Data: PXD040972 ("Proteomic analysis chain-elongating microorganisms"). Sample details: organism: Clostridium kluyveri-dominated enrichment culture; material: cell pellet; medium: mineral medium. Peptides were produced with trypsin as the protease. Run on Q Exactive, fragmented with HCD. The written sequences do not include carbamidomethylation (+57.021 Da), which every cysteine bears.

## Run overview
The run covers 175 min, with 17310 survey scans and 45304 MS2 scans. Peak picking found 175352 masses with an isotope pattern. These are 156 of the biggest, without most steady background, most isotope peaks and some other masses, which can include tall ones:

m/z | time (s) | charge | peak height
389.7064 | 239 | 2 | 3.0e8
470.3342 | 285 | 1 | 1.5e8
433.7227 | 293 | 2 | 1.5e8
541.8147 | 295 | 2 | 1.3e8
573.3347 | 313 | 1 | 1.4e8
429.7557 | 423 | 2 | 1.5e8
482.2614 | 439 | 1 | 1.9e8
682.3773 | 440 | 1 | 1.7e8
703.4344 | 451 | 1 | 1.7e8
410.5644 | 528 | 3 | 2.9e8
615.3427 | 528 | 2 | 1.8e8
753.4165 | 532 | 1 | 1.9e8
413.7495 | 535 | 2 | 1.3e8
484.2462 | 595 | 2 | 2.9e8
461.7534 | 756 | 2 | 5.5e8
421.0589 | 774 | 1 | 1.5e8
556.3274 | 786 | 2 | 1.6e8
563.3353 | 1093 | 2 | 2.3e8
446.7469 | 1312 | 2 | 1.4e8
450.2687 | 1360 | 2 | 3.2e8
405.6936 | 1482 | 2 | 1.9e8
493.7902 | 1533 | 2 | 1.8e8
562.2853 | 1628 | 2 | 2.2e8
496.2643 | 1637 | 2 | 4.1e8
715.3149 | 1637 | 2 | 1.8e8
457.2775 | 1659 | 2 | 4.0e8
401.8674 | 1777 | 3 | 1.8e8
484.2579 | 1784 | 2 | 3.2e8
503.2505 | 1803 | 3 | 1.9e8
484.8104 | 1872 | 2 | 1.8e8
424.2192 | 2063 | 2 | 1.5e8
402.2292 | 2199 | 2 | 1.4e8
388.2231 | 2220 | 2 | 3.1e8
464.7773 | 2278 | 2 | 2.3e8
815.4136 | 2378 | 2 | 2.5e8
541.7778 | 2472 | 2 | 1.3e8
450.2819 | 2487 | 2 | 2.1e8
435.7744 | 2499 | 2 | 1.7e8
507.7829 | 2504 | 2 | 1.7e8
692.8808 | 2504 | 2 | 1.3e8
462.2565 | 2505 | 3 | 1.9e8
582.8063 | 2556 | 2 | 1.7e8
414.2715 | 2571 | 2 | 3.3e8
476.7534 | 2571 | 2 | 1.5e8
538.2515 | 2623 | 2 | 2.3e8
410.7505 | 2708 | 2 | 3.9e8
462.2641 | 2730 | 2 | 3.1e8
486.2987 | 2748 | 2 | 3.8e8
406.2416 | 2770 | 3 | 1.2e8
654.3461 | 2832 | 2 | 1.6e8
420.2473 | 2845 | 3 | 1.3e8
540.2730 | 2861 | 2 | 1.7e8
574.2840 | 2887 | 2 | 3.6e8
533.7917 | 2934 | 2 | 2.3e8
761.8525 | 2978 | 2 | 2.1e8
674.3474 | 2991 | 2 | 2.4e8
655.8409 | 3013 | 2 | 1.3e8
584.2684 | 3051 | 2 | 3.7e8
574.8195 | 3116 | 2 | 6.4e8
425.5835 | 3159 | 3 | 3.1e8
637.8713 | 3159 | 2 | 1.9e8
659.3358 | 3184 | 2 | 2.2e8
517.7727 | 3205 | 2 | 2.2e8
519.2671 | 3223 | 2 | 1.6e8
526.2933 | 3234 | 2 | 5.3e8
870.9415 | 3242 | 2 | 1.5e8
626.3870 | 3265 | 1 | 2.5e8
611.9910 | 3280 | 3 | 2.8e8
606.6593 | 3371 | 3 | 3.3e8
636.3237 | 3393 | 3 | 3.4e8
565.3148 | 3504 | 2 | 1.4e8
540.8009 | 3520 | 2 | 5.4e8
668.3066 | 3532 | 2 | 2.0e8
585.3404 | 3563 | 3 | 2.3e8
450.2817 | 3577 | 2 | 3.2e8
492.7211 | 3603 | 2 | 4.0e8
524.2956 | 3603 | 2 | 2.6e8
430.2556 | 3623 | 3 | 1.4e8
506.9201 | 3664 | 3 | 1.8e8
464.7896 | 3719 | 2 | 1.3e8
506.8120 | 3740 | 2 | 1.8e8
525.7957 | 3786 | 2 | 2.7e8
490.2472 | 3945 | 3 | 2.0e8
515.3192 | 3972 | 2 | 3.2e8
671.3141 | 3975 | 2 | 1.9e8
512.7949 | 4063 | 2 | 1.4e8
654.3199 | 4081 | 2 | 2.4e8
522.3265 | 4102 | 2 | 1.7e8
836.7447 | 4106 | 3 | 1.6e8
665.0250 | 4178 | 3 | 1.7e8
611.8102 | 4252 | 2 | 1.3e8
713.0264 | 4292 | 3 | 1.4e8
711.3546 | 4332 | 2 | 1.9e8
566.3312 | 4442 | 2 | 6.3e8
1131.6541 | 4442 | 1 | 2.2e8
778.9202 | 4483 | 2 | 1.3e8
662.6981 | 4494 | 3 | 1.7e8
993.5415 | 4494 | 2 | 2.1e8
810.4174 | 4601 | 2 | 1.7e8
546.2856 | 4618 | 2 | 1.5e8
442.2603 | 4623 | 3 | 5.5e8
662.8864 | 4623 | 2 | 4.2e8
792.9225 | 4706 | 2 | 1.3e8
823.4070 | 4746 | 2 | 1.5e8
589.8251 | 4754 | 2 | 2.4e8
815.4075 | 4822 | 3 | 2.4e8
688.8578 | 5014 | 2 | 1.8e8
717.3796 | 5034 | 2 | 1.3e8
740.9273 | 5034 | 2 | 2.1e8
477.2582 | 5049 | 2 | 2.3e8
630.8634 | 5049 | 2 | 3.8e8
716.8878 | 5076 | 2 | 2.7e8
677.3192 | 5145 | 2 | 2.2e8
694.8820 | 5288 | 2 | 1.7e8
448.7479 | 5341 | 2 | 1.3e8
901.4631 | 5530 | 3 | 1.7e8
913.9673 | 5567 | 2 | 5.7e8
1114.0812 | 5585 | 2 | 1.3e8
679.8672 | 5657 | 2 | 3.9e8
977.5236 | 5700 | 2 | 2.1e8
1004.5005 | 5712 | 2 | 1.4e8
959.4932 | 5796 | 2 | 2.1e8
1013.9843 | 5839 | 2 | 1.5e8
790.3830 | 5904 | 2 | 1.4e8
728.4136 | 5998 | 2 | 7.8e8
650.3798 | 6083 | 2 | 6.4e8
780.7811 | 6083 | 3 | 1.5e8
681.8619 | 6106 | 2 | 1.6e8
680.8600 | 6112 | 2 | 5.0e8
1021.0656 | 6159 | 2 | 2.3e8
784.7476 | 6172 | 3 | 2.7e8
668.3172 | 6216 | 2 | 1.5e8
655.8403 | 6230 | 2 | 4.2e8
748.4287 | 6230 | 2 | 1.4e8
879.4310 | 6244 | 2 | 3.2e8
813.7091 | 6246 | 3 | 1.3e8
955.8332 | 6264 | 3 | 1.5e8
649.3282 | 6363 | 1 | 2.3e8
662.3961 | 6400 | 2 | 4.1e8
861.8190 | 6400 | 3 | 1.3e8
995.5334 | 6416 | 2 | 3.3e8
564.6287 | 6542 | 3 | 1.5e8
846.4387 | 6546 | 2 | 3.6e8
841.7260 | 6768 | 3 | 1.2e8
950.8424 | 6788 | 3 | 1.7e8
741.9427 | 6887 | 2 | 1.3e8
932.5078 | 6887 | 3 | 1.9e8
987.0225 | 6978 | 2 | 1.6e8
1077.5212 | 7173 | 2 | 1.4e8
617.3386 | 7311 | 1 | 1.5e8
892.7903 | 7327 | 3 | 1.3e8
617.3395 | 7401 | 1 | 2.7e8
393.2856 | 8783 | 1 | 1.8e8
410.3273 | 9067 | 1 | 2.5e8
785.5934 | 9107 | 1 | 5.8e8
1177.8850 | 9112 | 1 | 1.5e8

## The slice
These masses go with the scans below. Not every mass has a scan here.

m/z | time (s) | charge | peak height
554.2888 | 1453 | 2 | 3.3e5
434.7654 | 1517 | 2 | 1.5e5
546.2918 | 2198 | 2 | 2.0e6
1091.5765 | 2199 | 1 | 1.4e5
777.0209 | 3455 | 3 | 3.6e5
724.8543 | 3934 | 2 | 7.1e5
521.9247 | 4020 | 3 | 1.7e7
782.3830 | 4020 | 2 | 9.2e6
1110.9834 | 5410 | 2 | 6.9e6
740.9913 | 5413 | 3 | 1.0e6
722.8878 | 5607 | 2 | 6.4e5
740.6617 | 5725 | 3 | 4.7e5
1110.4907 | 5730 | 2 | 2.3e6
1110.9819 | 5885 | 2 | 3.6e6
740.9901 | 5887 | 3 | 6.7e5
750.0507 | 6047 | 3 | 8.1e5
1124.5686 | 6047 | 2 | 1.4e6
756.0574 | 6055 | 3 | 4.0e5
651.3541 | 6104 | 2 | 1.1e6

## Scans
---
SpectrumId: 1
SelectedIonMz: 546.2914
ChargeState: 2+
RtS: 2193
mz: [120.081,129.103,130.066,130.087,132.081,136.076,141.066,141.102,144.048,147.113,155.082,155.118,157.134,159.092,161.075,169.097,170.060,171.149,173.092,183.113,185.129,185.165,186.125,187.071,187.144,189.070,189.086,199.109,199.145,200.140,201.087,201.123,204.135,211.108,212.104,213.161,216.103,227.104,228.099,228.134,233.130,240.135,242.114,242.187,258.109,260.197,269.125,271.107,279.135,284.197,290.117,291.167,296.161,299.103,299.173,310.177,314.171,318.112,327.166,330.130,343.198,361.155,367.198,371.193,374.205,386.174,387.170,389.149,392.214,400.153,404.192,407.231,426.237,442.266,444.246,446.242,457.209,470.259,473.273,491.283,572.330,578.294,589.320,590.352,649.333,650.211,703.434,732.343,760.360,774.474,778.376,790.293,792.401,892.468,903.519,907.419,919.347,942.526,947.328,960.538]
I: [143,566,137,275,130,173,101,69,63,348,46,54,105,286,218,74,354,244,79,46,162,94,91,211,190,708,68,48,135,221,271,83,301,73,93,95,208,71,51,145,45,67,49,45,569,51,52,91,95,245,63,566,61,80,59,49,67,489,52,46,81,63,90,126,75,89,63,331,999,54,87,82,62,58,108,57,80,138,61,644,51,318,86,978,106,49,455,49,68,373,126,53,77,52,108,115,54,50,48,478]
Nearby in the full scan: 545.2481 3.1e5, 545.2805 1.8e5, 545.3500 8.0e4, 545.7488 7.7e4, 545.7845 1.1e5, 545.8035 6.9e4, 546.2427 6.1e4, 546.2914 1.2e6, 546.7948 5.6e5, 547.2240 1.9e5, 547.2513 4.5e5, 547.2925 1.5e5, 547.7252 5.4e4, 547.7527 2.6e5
Matched peaks: 147.113 -> y1; 204.135 -> y2; 291.167 -> y3; 392.214 -> y4; 491.283 -> y5; 590.352 -> y6; 703.434 -> y7; 774.474 -> y8; 903.519 -> y9; 960.538 -> y10; 189.070 -> b2; 318.112 -> b3; 389.149 -> b4; 129.103 -> y1-H2O; 130.087 -> y1-NH3; 186.125 -> y2-H2O; 374.205 -> y4-H2O; 473.273 -> y5-H2O; 942.526 -> y10-H2O; 161.075 -> a2; 290.117 -> a3; 361.155 -> a4; 157.134 -> int. AI-CO; 171.149 -> int. VV-CO; 173.092 -> int. EA-CO; 183.113 -> int. VT-H2O; 185.129 -> int. AI; 185.165 -> int. IV-CO; 187.071 -> int. GE; 189.086 -> int. TS; 199.145 -> int. VV; 201.087 -> int. EA; 201.123 -> int. VT; 213.161 -> int. IV; 258.109 -> int. GEA; 284.197 -> int. AIV; 296.161 -> int. EAI-H2O; 314.171 -> int. EAI; 371.193 -> int. GEAI
Best hit: MGEAIVVTSGK
How sure: firm, 99%

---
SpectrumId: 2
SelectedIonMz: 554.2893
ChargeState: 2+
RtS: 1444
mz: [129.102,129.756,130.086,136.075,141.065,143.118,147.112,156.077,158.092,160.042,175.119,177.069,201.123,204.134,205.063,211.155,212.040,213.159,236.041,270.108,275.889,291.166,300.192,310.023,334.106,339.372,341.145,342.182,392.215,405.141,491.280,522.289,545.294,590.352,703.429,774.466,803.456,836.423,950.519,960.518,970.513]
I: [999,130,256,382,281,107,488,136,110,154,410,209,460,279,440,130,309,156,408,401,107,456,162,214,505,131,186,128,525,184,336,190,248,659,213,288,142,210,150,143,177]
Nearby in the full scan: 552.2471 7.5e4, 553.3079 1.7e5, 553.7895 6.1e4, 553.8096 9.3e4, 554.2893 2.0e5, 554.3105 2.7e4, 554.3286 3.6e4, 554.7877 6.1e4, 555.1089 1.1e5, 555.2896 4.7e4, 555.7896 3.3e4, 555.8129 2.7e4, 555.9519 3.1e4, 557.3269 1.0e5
Compared with scan 1, the neutral mass is about 16.00 Da heavier. The peaks in common include scan 1's y2, y3, y4, y5, y6, y7, y8 and y10. Shifted by that mass: scan 1's b2 to 205.063, b3 to 334.106, b4 to 405.141.
Matched peaks: 147.112 -> y1; 204.134 -> y2; 291.166 -> y3; 392.215 -> y4; 491.280 -> y5; 590.352 -> y6; 703.429 -> y7; 774.466 -> y8; 960.518 -> y10; 205.063 -> b2; 334.106 -> b3; 405.141 -> b4; 129.102 -> y1-H2O; 130.086 -> y1-NH3; 141.065 -> b2-CH4SO; 270.108 -> b3-CH4SO; 341.145 -> b4-CH4SO; 177.069 -> a2; 522.289 -> prec-CH4SO^2; 545.294 -> prec-H2O^2; 201.123 -> int. VT; 213.159 -> int. IV; 300.192 -> int. VVT
Best hit: M(ox)GEAIVVTSGK
How sure: firm, 99%

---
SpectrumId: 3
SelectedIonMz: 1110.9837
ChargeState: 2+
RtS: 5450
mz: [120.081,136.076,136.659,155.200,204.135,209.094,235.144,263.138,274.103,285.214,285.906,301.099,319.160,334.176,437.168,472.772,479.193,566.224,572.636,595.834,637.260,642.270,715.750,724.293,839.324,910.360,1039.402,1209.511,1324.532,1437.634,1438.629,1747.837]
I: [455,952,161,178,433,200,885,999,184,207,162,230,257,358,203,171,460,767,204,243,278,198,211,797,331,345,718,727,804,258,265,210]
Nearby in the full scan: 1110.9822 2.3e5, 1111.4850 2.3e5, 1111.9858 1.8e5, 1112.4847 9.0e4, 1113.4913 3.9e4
Matched peaks: 204.135 -> y2; 319.160 -> y3; 479.193 -> y4; 566.224 -> y5; 637.260 -> y6; 724.293 -> y7; 839.324 -> y8; 910.360 -> y9; 1039.402 -> y10; 1209.511 -> y12; 1324.532 -> y13; 1437.634 -> y14; 263.138 -> b2; 334.176 -> b3; 235.144 -> a2; 274.103 -> int. ASD; 437.168 -> int. YASD; 120.081 -> imm. F; 136.076 -> imm. Y; 1438.629 -> y14 13C
Best hit: VYASDFTLN(deam)GIEADSASCDGK
How sure: good, 90%

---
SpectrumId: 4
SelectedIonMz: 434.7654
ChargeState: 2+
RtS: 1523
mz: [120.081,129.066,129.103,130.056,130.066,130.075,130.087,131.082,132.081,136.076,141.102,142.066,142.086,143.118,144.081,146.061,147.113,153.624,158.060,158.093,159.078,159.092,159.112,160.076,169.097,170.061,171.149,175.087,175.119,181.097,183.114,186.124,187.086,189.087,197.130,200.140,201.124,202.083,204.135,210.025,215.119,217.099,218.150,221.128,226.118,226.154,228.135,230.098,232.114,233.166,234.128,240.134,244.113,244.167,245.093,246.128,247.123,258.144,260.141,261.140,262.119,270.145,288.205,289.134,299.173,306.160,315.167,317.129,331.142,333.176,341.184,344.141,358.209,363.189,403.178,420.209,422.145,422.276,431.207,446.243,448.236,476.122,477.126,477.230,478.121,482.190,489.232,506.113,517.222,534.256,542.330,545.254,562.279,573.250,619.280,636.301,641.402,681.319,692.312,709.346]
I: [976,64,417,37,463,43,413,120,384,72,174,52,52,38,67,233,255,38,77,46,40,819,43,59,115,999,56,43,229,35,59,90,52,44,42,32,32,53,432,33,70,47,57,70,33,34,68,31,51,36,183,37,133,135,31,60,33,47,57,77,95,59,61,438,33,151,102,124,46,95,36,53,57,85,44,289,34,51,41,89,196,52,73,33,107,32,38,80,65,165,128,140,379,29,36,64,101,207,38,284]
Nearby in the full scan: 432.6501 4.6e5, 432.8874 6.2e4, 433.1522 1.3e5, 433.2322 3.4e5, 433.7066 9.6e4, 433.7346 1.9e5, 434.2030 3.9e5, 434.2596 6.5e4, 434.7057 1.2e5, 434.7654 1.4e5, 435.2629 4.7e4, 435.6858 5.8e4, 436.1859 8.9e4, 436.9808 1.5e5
Matched peaks: 147.113 -> y1; 244.167 -> y2; 358.209 -> y3; 542.330 -> y5; 641.402 -> y6; 129.066 -> b2; 228.135 -> b3; 129.103 -> y1-H2O; 130.087 -> y1-NH3; 226.154 -> y2-H2O; 341.184 -> y3-NH3; 200.140 -> a3
Best hit: GAVVALNPK
How sure: good, 90%

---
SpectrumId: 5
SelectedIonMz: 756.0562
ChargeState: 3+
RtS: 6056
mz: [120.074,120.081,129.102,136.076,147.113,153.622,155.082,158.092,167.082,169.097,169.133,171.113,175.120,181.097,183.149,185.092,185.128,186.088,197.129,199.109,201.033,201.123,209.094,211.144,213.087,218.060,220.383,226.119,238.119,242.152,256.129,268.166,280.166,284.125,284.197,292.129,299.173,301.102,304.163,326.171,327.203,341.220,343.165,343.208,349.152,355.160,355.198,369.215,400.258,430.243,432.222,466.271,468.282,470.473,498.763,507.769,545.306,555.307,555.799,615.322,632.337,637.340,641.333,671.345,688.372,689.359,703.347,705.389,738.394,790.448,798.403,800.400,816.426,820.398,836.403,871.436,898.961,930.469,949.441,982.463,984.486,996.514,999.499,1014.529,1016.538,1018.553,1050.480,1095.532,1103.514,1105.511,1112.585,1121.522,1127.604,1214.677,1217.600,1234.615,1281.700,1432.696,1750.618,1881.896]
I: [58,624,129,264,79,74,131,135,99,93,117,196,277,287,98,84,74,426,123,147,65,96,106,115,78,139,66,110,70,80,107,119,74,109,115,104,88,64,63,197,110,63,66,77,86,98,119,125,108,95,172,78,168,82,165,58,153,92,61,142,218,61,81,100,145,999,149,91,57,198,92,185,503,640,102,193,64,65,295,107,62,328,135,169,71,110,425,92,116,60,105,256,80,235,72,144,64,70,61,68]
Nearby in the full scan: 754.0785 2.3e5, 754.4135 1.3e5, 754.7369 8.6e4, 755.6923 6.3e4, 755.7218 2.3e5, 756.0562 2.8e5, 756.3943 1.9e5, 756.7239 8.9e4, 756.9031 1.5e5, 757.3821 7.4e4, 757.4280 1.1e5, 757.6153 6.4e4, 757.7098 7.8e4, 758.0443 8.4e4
Matched peaks: 175.120 -> y1; 304.163 -> y2; 432.222 -> y3; 545.306 -> y4; 632.337 -> y5; 689.359 -> y6; 820.398 -> y7; 949.441 -> y8; 1050.480 -> y9; 1121.522 -> y10; 1234.615 -> y11; 211.144 -> b2; 369.215 -> b4; 468.282 -> b5; 688.372 -> b7; 816.426 -> b8; 158.092 -> y1-NH3; 671.345 -> y6-H2O; 1103.514 -> y10-H2O; 1217.600 -> y11-NH3; 280.166 -> b3-H2O; 183.149 -> a2; 341.220 -> a4; 238.119 -> int. PSA-H2O; 256.129 -> int. PSA; 349.152 -> int. GYQ; 355.198 -> int. PSAV; 136.076 -> imm. Y
Best hit: IPSAVGYQP(ox)TLATEMGSLQER isolated at M+2
How sure: good, 90%

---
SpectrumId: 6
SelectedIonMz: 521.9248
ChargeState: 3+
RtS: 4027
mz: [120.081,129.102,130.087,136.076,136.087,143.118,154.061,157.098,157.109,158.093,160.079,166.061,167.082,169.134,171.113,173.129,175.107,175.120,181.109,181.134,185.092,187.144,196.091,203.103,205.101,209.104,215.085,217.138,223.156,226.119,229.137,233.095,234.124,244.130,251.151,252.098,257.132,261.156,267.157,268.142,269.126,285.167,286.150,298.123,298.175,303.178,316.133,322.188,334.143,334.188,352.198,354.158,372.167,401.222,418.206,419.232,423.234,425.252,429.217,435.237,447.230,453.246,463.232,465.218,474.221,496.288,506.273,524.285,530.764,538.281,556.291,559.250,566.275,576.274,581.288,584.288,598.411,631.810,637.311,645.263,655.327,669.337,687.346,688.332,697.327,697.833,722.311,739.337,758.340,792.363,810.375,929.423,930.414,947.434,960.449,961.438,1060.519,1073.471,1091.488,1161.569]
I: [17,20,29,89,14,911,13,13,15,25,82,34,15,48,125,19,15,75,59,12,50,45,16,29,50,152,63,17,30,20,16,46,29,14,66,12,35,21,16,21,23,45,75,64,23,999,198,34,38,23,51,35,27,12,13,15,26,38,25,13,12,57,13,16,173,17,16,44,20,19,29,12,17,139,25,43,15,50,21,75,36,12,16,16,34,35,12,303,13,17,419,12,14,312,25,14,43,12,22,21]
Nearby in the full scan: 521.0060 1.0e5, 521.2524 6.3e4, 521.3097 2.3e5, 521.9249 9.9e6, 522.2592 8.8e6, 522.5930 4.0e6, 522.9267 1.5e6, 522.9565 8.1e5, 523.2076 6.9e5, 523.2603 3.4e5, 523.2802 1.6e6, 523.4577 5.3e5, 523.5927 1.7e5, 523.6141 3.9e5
Matched peaks: 175.120 -> y1; 303.178 -> y2; 418.206 -> y3; 576.274 -> y5; 739.337 -> y6; 810.375 -> y7; 947.434 -> y8; 474.221 -> y8^2; 1060.519 -> y9; 530.764 -> y9^2; 1161.569 -> y10; 581.288 -> y10^2; 631.810 -> y11^2; 697.327 -> y12^2; 171.113 -> b2; 157.109 -> y1-H2O; 158.093 -> y1-NH3; 285.167 -> y2-H2O; 286.150 -> y2-NH3; 559.250 -> y5-NH3; 722.311 -> y6-NH3; 792.363 -> y7-H2O; 929.423 -> y8-H2O; 930.414 -> y8-NH3; 465.218 -> y8-H2O^2; 688.332 -> y12-H2O^2; 143.118 -> a2; 175.107 -> int. TT-CO; 181.109 -> int. HA-CO; 185.092 -> int. TT-H2O; 203.103 -> int. TT; 205.101 -> int. MT-CO; 209.104 -> int. HA; 215.085 -> int. MT-H2O; 223.156 -> int. IH-CO; 233.095 -> int. MT; 251.151 -> int. IH; 316.133 -> int. MTT-H2O; 322.188 -> int. IHA; 334.143 -> int. MTT; 334.188 -> int. TIH-H2O; 352.198 -> int. TIH; 372.167 -> int. HAY; 423.234 -> int. TIHA; 447.230 -> int. LMTT; 453.246 -> int. TTIH; 136.076 -> imm. Y; 697.833 -> y12^2 13C
Best hit: GLMTTIHAYTGDQR
How sure: firm, 99%

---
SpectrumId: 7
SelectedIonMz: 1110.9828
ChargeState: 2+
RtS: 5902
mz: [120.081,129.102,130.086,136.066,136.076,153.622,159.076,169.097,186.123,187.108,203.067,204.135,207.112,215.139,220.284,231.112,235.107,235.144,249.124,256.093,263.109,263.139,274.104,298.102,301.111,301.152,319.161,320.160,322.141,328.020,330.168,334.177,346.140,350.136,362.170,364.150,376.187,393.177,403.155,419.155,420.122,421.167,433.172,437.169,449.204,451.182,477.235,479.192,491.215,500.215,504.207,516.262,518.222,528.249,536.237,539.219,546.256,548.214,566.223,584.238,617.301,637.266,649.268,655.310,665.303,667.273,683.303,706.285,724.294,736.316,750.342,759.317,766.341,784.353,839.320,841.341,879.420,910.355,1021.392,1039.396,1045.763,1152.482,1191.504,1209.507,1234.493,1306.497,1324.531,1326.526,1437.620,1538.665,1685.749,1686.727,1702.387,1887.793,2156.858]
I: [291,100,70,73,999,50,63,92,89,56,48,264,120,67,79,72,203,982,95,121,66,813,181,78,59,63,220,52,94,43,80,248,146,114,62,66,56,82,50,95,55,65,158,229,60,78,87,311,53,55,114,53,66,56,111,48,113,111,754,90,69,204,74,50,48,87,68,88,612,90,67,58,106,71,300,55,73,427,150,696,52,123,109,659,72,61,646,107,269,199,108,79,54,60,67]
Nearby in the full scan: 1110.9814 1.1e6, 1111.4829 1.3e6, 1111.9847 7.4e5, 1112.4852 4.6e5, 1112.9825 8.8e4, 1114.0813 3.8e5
The same precursor as scan 3, but 8 min later. Shared peaks include scan 3's y6, y7, y8, y9, y10, y12, y13 and y14.
Matched peaks: 204.135 -> y2; 319.161 -> y3; 479.192 -> y4; 566.223 -> y5; 637.266 -> y6; 724.294 -> y7; 839.320 -> y8; 910.355 -> y9; 1039.396 -> y10; 1152.482 -> y11; 1209.507 -> y12; 1324.531 -> y13; 1437.620 -> y14; 1538.665 -> y15; 1887.793 -> y18; 263.139 -> b2; 334.177 -> b3; 536.237 -> b5; 683.303 -> b6; 784.353 -> b7; 129.102 -> y1-H2O; 130.086 -> y1-NH3; 186.123 -> y2-H2O; 187.108 -> y2-NH3; 301.152 -> y3-H2O; 548.214 -> y5-H2O; 706.285 -> y7-H2O; 1021.392 -> y10-H2O; 1191.504 -> y12-H2O; 518.222 -> b5-H2O; 766.341 -> b7-H2O; 879.420 -> b8-H2O; 235.144 -> a2; 655.310 -> a6; 159.076 -> int. AS; 203.067 -> int. SD; 207.112 -> int. YA-CO; 215.139 -> int. TL; 231.112 -> int. FT-H2O; 235.107 -> int. YA; 249.124 -> int. FT; 256.093 -> int. ASD-H2O; 274.104 -> int. ASD; 322.141 -> int. YAS; 330.168 -> int. TLN(deam); 346.140 -> int. DFT-H2O; 350.136 -> int. SDF; 364.150 -> int. DFT; 420.122 -> int. SCDG; 437.169 -> int. YASD; 451.182 -> int. SDFT; 477.235 -> int. DFTL; 120.081 -> imm. F; 136.076 -> imm. Y
Best hit: VYASDFTLN(deam)GIEADSASCDGK
How sure: firm, 99%

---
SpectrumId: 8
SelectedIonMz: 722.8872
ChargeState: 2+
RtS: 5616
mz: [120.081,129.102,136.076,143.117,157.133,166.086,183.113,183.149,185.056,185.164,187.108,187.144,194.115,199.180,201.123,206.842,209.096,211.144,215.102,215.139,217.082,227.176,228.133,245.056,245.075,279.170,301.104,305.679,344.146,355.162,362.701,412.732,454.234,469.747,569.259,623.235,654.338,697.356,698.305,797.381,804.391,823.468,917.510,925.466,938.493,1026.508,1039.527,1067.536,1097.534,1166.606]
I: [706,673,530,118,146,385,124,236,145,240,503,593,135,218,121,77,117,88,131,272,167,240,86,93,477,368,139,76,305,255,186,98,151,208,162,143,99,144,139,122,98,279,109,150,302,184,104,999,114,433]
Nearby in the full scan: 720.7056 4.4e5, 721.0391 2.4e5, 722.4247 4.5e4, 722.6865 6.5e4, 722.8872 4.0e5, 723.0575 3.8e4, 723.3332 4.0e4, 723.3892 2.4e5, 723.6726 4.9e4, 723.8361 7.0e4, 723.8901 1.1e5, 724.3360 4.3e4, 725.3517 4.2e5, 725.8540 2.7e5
Matched peaks: 166.086 -> y1; 279.170 -> y2; 362.701 -> b7^2; 823.468 -> b8; 938.493 -> b9; 469.747 -> b9^2; 1067.536 -> b10; 1166.606 -> b11; 344.146 -> int. VDE; 355.162 -> int. PEQ; 569.259 -> int. PEQVD; 120.081 -> imm. F
Best hit: AGIKPEQVDEVIF
How sure: firm, 99%

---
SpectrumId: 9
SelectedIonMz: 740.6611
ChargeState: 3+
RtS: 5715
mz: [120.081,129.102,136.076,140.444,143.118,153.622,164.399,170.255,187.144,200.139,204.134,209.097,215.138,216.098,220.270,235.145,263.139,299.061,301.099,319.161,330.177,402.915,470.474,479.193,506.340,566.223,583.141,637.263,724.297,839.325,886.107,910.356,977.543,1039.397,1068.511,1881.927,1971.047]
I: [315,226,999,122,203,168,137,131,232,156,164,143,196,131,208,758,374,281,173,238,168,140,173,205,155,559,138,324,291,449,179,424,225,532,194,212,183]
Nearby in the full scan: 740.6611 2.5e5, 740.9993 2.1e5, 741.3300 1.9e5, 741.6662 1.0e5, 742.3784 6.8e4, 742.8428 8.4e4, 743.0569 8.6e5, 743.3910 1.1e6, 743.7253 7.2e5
Compared with scan 7, this peptide measures about 0.99 Da lighter. Recurring here: scan 7's y3, y4, y5, y6, y7, y8, y9 and y10.
Matched peaks: 204.134 -> y2; 319.161 -> y3; 479.193 -> y4; 566.223 -> y5; 637.263 -> y6; 724.297 -> y7; 839.325 -> y8; 910.356 -> y9; 1039.397 -> y10; 263.139 -> b2; 1068.511 -> b10; 129.102 -> y1-H2O; 235.145 -> a2; 187.144 -> int. TL-CO; 215.138 -> int. TL; 120.081 -> imm. F; 136.076 -> imm. Y
Best hit: VYASDFTLNGIEADSASCDGK
How sure: firm, 99%

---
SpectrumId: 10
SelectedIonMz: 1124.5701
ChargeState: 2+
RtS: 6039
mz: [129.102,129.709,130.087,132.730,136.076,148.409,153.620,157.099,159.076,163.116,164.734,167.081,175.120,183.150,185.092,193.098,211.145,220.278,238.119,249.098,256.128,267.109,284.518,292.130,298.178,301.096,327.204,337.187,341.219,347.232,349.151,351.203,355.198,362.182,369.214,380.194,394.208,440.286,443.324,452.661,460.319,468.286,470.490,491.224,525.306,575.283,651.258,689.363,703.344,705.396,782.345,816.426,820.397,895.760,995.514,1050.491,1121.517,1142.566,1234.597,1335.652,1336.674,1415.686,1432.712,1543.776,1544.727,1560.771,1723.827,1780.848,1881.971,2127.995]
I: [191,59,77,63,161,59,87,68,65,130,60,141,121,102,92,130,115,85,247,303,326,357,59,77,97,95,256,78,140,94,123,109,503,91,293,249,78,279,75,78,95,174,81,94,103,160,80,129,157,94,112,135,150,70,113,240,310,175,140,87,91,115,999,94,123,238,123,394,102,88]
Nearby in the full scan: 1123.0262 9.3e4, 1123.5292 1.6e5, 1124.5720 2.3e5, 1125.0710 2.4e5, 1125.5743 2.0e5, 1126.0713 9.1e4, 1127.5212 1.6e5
Matched peaks: 175.120 -> y1; 689.363 -> y6; 820.397 -> y7; 1050.491 -> y9; 1121.517 -> y10; 1234.597 -> y11; 1335.652 -> y12; 1432.712 -> y13; 1560.771 -> y14; 1723.827 -> y15; 1780.848 -> y16; 211.145 -> b2; 298.178 -> b3; 369.214 -> b4; 468.286 -> b5; 525.306 -> b6; 816.426 -> b8; 1415.686 -> y13-NH3; 351.203 -> b4-H2O; 183.150 -> a2; 341.219 -> a4; 440.286 -> a5; 238.119 -> int. PSA-H2O; 256.128 -> int. PSA; 349.151 -> int. GYQ; 355.198 -> int. PSAV; 575.283 -> int. PSAVGY; 136.076 -> imm. Y
Best hit: IPSAVGYQPTLATEMGSLQER
How sure: firm, 99%

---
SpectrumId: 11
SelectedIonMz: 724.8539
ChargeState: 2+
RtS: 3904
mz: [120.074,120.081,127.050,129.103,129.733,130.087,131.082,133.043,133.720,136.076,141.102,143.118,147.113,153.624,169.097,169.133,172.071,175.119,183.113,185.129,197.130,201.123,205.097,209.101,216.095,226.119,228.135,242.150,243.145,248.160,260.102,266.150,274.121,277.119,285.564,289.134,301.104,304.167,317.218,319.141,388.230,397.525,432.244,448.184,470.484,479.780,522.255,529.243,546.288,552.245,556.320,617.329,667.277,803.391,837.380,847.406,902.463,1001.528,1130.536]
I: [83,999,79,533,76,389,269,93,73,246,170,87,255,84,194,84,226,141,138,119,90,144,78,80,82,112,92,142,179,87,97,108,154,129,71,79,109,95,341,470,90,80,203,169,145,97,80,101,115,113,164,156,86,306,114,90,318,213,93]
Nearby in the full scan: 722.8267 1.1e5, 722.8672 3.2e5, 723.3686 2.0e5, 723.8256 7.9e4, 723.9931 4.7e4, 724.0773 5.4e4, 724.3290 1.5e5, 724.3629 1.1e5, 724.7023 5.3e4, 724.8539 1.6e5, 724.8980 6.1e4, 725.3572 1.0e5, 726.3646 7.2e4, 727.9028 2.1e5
Matched peaks: 147.113 -> y1; 317.218 -> y3; 432.244 -> y4; 546.288 -> y5; 617.329 -> y6; 803.391 -> y8; 902.463 -> y9; 1001.528 -> y10; 172.071 -> b2; 319.141 -> b3; 448.184 -> b4; 129.103 -> y1-H2O; 130.087 -> y1-NH3; 529.243 -> b5-H2O; 205.097 -> int. GF; 277.119 -> int. FE; 120.081 -> imm. F
Best hit: NGFEVVGEANN(deam)GIK
How sure: firm, 98%

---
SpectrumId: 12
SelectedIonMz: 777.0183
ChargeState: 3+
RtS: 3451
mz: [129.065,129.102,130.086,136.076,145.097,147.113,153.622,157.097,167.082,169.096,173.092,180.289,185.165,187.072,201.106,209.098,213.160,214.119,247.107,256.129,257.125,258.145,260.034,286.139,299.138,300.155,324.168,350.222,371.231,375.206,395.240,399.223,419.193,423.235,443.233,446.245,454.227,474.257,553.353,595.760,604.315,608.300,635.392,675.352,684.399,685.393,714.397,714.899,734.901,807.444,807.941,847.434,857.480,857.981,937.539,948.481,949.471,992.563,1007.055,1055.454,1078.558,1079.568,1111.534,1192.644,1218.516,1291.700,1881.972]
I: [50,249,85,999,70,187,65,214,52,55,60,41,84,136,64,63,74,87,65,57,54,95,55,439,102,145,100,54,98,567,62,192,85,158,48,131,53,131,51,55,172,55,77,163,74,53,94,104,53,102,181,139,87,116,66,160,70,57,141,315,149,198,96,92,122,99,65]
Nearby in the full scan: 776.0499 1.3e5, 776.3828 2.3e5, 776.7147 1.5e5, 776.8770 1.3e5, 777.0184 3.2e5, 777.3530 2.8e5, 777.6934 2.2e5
Matched peaks: 147.113 -> y1; 375.206 -> y3; 446.245 -> y4; 604.315 -> y6; 675.352 -> y7; 847.434 -> y9; 948.481 -> y10; 1055.454 -> b10; 1218.516 -> b11; 129.102 -> y1-H2O; 130.086 -> y1-NH3; 136.076 -> imm. Y
Best hit: YGENPHQSAAYYTATAGTAPMK
How sure: good, 90%

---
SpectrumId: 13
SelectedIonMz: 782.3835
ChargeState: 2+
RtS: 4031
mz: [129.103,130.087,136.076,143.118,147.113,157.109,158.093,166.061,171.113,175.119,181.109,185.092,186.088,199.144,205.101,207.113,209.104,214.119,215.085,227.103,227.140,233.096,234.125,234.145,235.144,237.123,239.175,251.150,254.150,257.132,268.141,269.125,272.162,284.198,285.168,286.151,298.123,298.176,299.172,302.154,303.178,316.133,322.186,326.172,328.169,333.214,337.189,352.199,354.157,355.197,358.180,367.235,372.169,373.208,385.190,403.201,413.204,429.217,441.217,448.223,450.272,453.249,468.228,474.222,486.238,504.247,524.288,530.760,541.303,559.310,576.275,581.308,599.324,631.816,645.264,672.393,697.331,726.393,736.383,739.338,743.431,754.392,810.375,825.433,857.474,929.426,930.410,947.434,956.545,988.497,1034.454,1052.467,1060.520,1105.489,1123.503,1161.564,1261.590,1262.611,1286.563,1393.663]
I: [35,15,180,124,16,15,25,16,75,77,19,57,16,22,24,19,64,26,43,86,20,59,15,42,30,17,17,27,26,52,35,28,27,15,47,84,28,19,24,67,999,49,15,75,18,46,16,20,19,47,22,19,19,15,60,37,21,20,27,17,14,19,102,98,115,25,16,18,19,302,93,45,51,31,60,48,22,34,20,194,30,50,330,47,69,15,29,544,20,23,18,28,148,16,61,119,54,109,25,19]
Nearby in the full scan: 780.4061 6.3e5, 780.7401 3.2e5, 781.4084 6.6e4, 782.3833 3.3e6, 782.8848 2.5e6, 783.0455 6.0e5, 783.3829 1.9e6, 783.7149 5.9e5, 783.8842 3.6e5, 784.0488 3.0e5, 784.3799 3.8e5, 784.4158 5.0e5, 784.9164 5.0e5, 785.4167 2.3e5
The same neutral mass as scan 6, in a different charge state and at about the same time. Shared peaks include that scan's y7, y8, y8^2, y9, y9^2, y10, y11^2 and y12^2.
Matched peaks: 175.119 -> y1; 303.178 -> y2; 576.275 -> y5; 739.338 -> y6; 810.375 -> y7; 947.434 -> y8; 474.222 -> y8^2; 1060.520 -> y9; 530.760 -> y9^2; 1161.564 -> y10; 1262.611 -> y11; 631.816 -> y11^2; 1393.663 -> y12; 697.331 -> y12^2; 171.113 -> b2; 302.154 -> b3; 403.201 -> b4; 504.247 -> b5; 754.392 -> b7; 825.433 -> b8; 988.497 -> b9; 1261.590 -> b12; 157.109 -> y1-H2O; 158.093 -> y1-NH3; 285.168 -> y2-H2O; 286.151 -> y2-NH3; 929.426 -> y8-H2O; 930.410 -> y8-NH3; 385.190 -> b4-H2O; 486.238 -> b5-H2O; 599.324 -> b6-H2O; 736.383 -> b7-H2O; 143.118 -> a2; 726.393 -> a7; 181.109 -> int. HA-CO; 205.101 -> int. MT-CO; 209.104 -> int. HA; 215.085 -> int. MT-H2O; 233.096 -> int. MT; 251.150 -> int. IH; 322.186 -> int. IHA; 352.199 -> int. TIH; 372.169 -> int. HAY; 453.249 -> int. TTIH; 136.076 -> imm. Y
Best hit: GLMTTIHAYTGDQR
How sure: firm, 99%

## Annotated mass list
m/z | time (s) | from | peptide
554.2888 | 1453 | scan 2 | M(ox)GEAIVVTSGK
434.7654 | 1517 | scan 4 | GAVVALNPK
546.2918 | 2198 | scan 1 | MGEAIVVTSGK
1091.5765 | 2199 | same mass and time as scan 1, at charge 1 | MGEAIVVTSGK
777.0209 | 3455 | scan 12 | YGENPHQSAAYYTATAGTAPMK
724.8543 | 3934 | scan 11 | NGFEVVGEANN(deam)GIK
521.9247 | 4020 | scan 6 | GLMTTIHAYTGDQR
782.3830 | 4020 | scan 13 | GLMTTIHAYTGDQR
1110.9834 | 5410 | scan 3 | VYASDFTLN(deam)GIEADSASCDGK
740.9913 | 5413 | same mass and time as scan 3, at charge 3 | VYASDFTLN(deam)GIEADSASCDGK
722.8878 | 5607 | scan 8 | AGIKPEQVDEVIF
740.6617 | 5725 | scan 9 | VYASDFTLNGIEADSASCDGK
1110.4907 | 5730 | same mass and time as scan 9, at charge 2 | VYASDFTLNGIEADSASCDGK
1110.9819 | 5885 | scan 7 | VYASDFTLN(deam)GIEADSASCDGK
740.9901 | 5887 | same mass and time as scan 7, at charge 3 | VYASDFTLN(deam)GIEADSASCDGK
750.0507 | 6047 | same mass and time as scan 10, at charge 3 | IPSAVGYQPTLATEMGSLQER
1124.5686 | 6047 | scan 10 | IPSAVGYQPTLATEMGSLQER
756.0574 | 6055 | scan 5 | IPSAVGYQP(ox)TLATEMGSLQER isolated at M+2
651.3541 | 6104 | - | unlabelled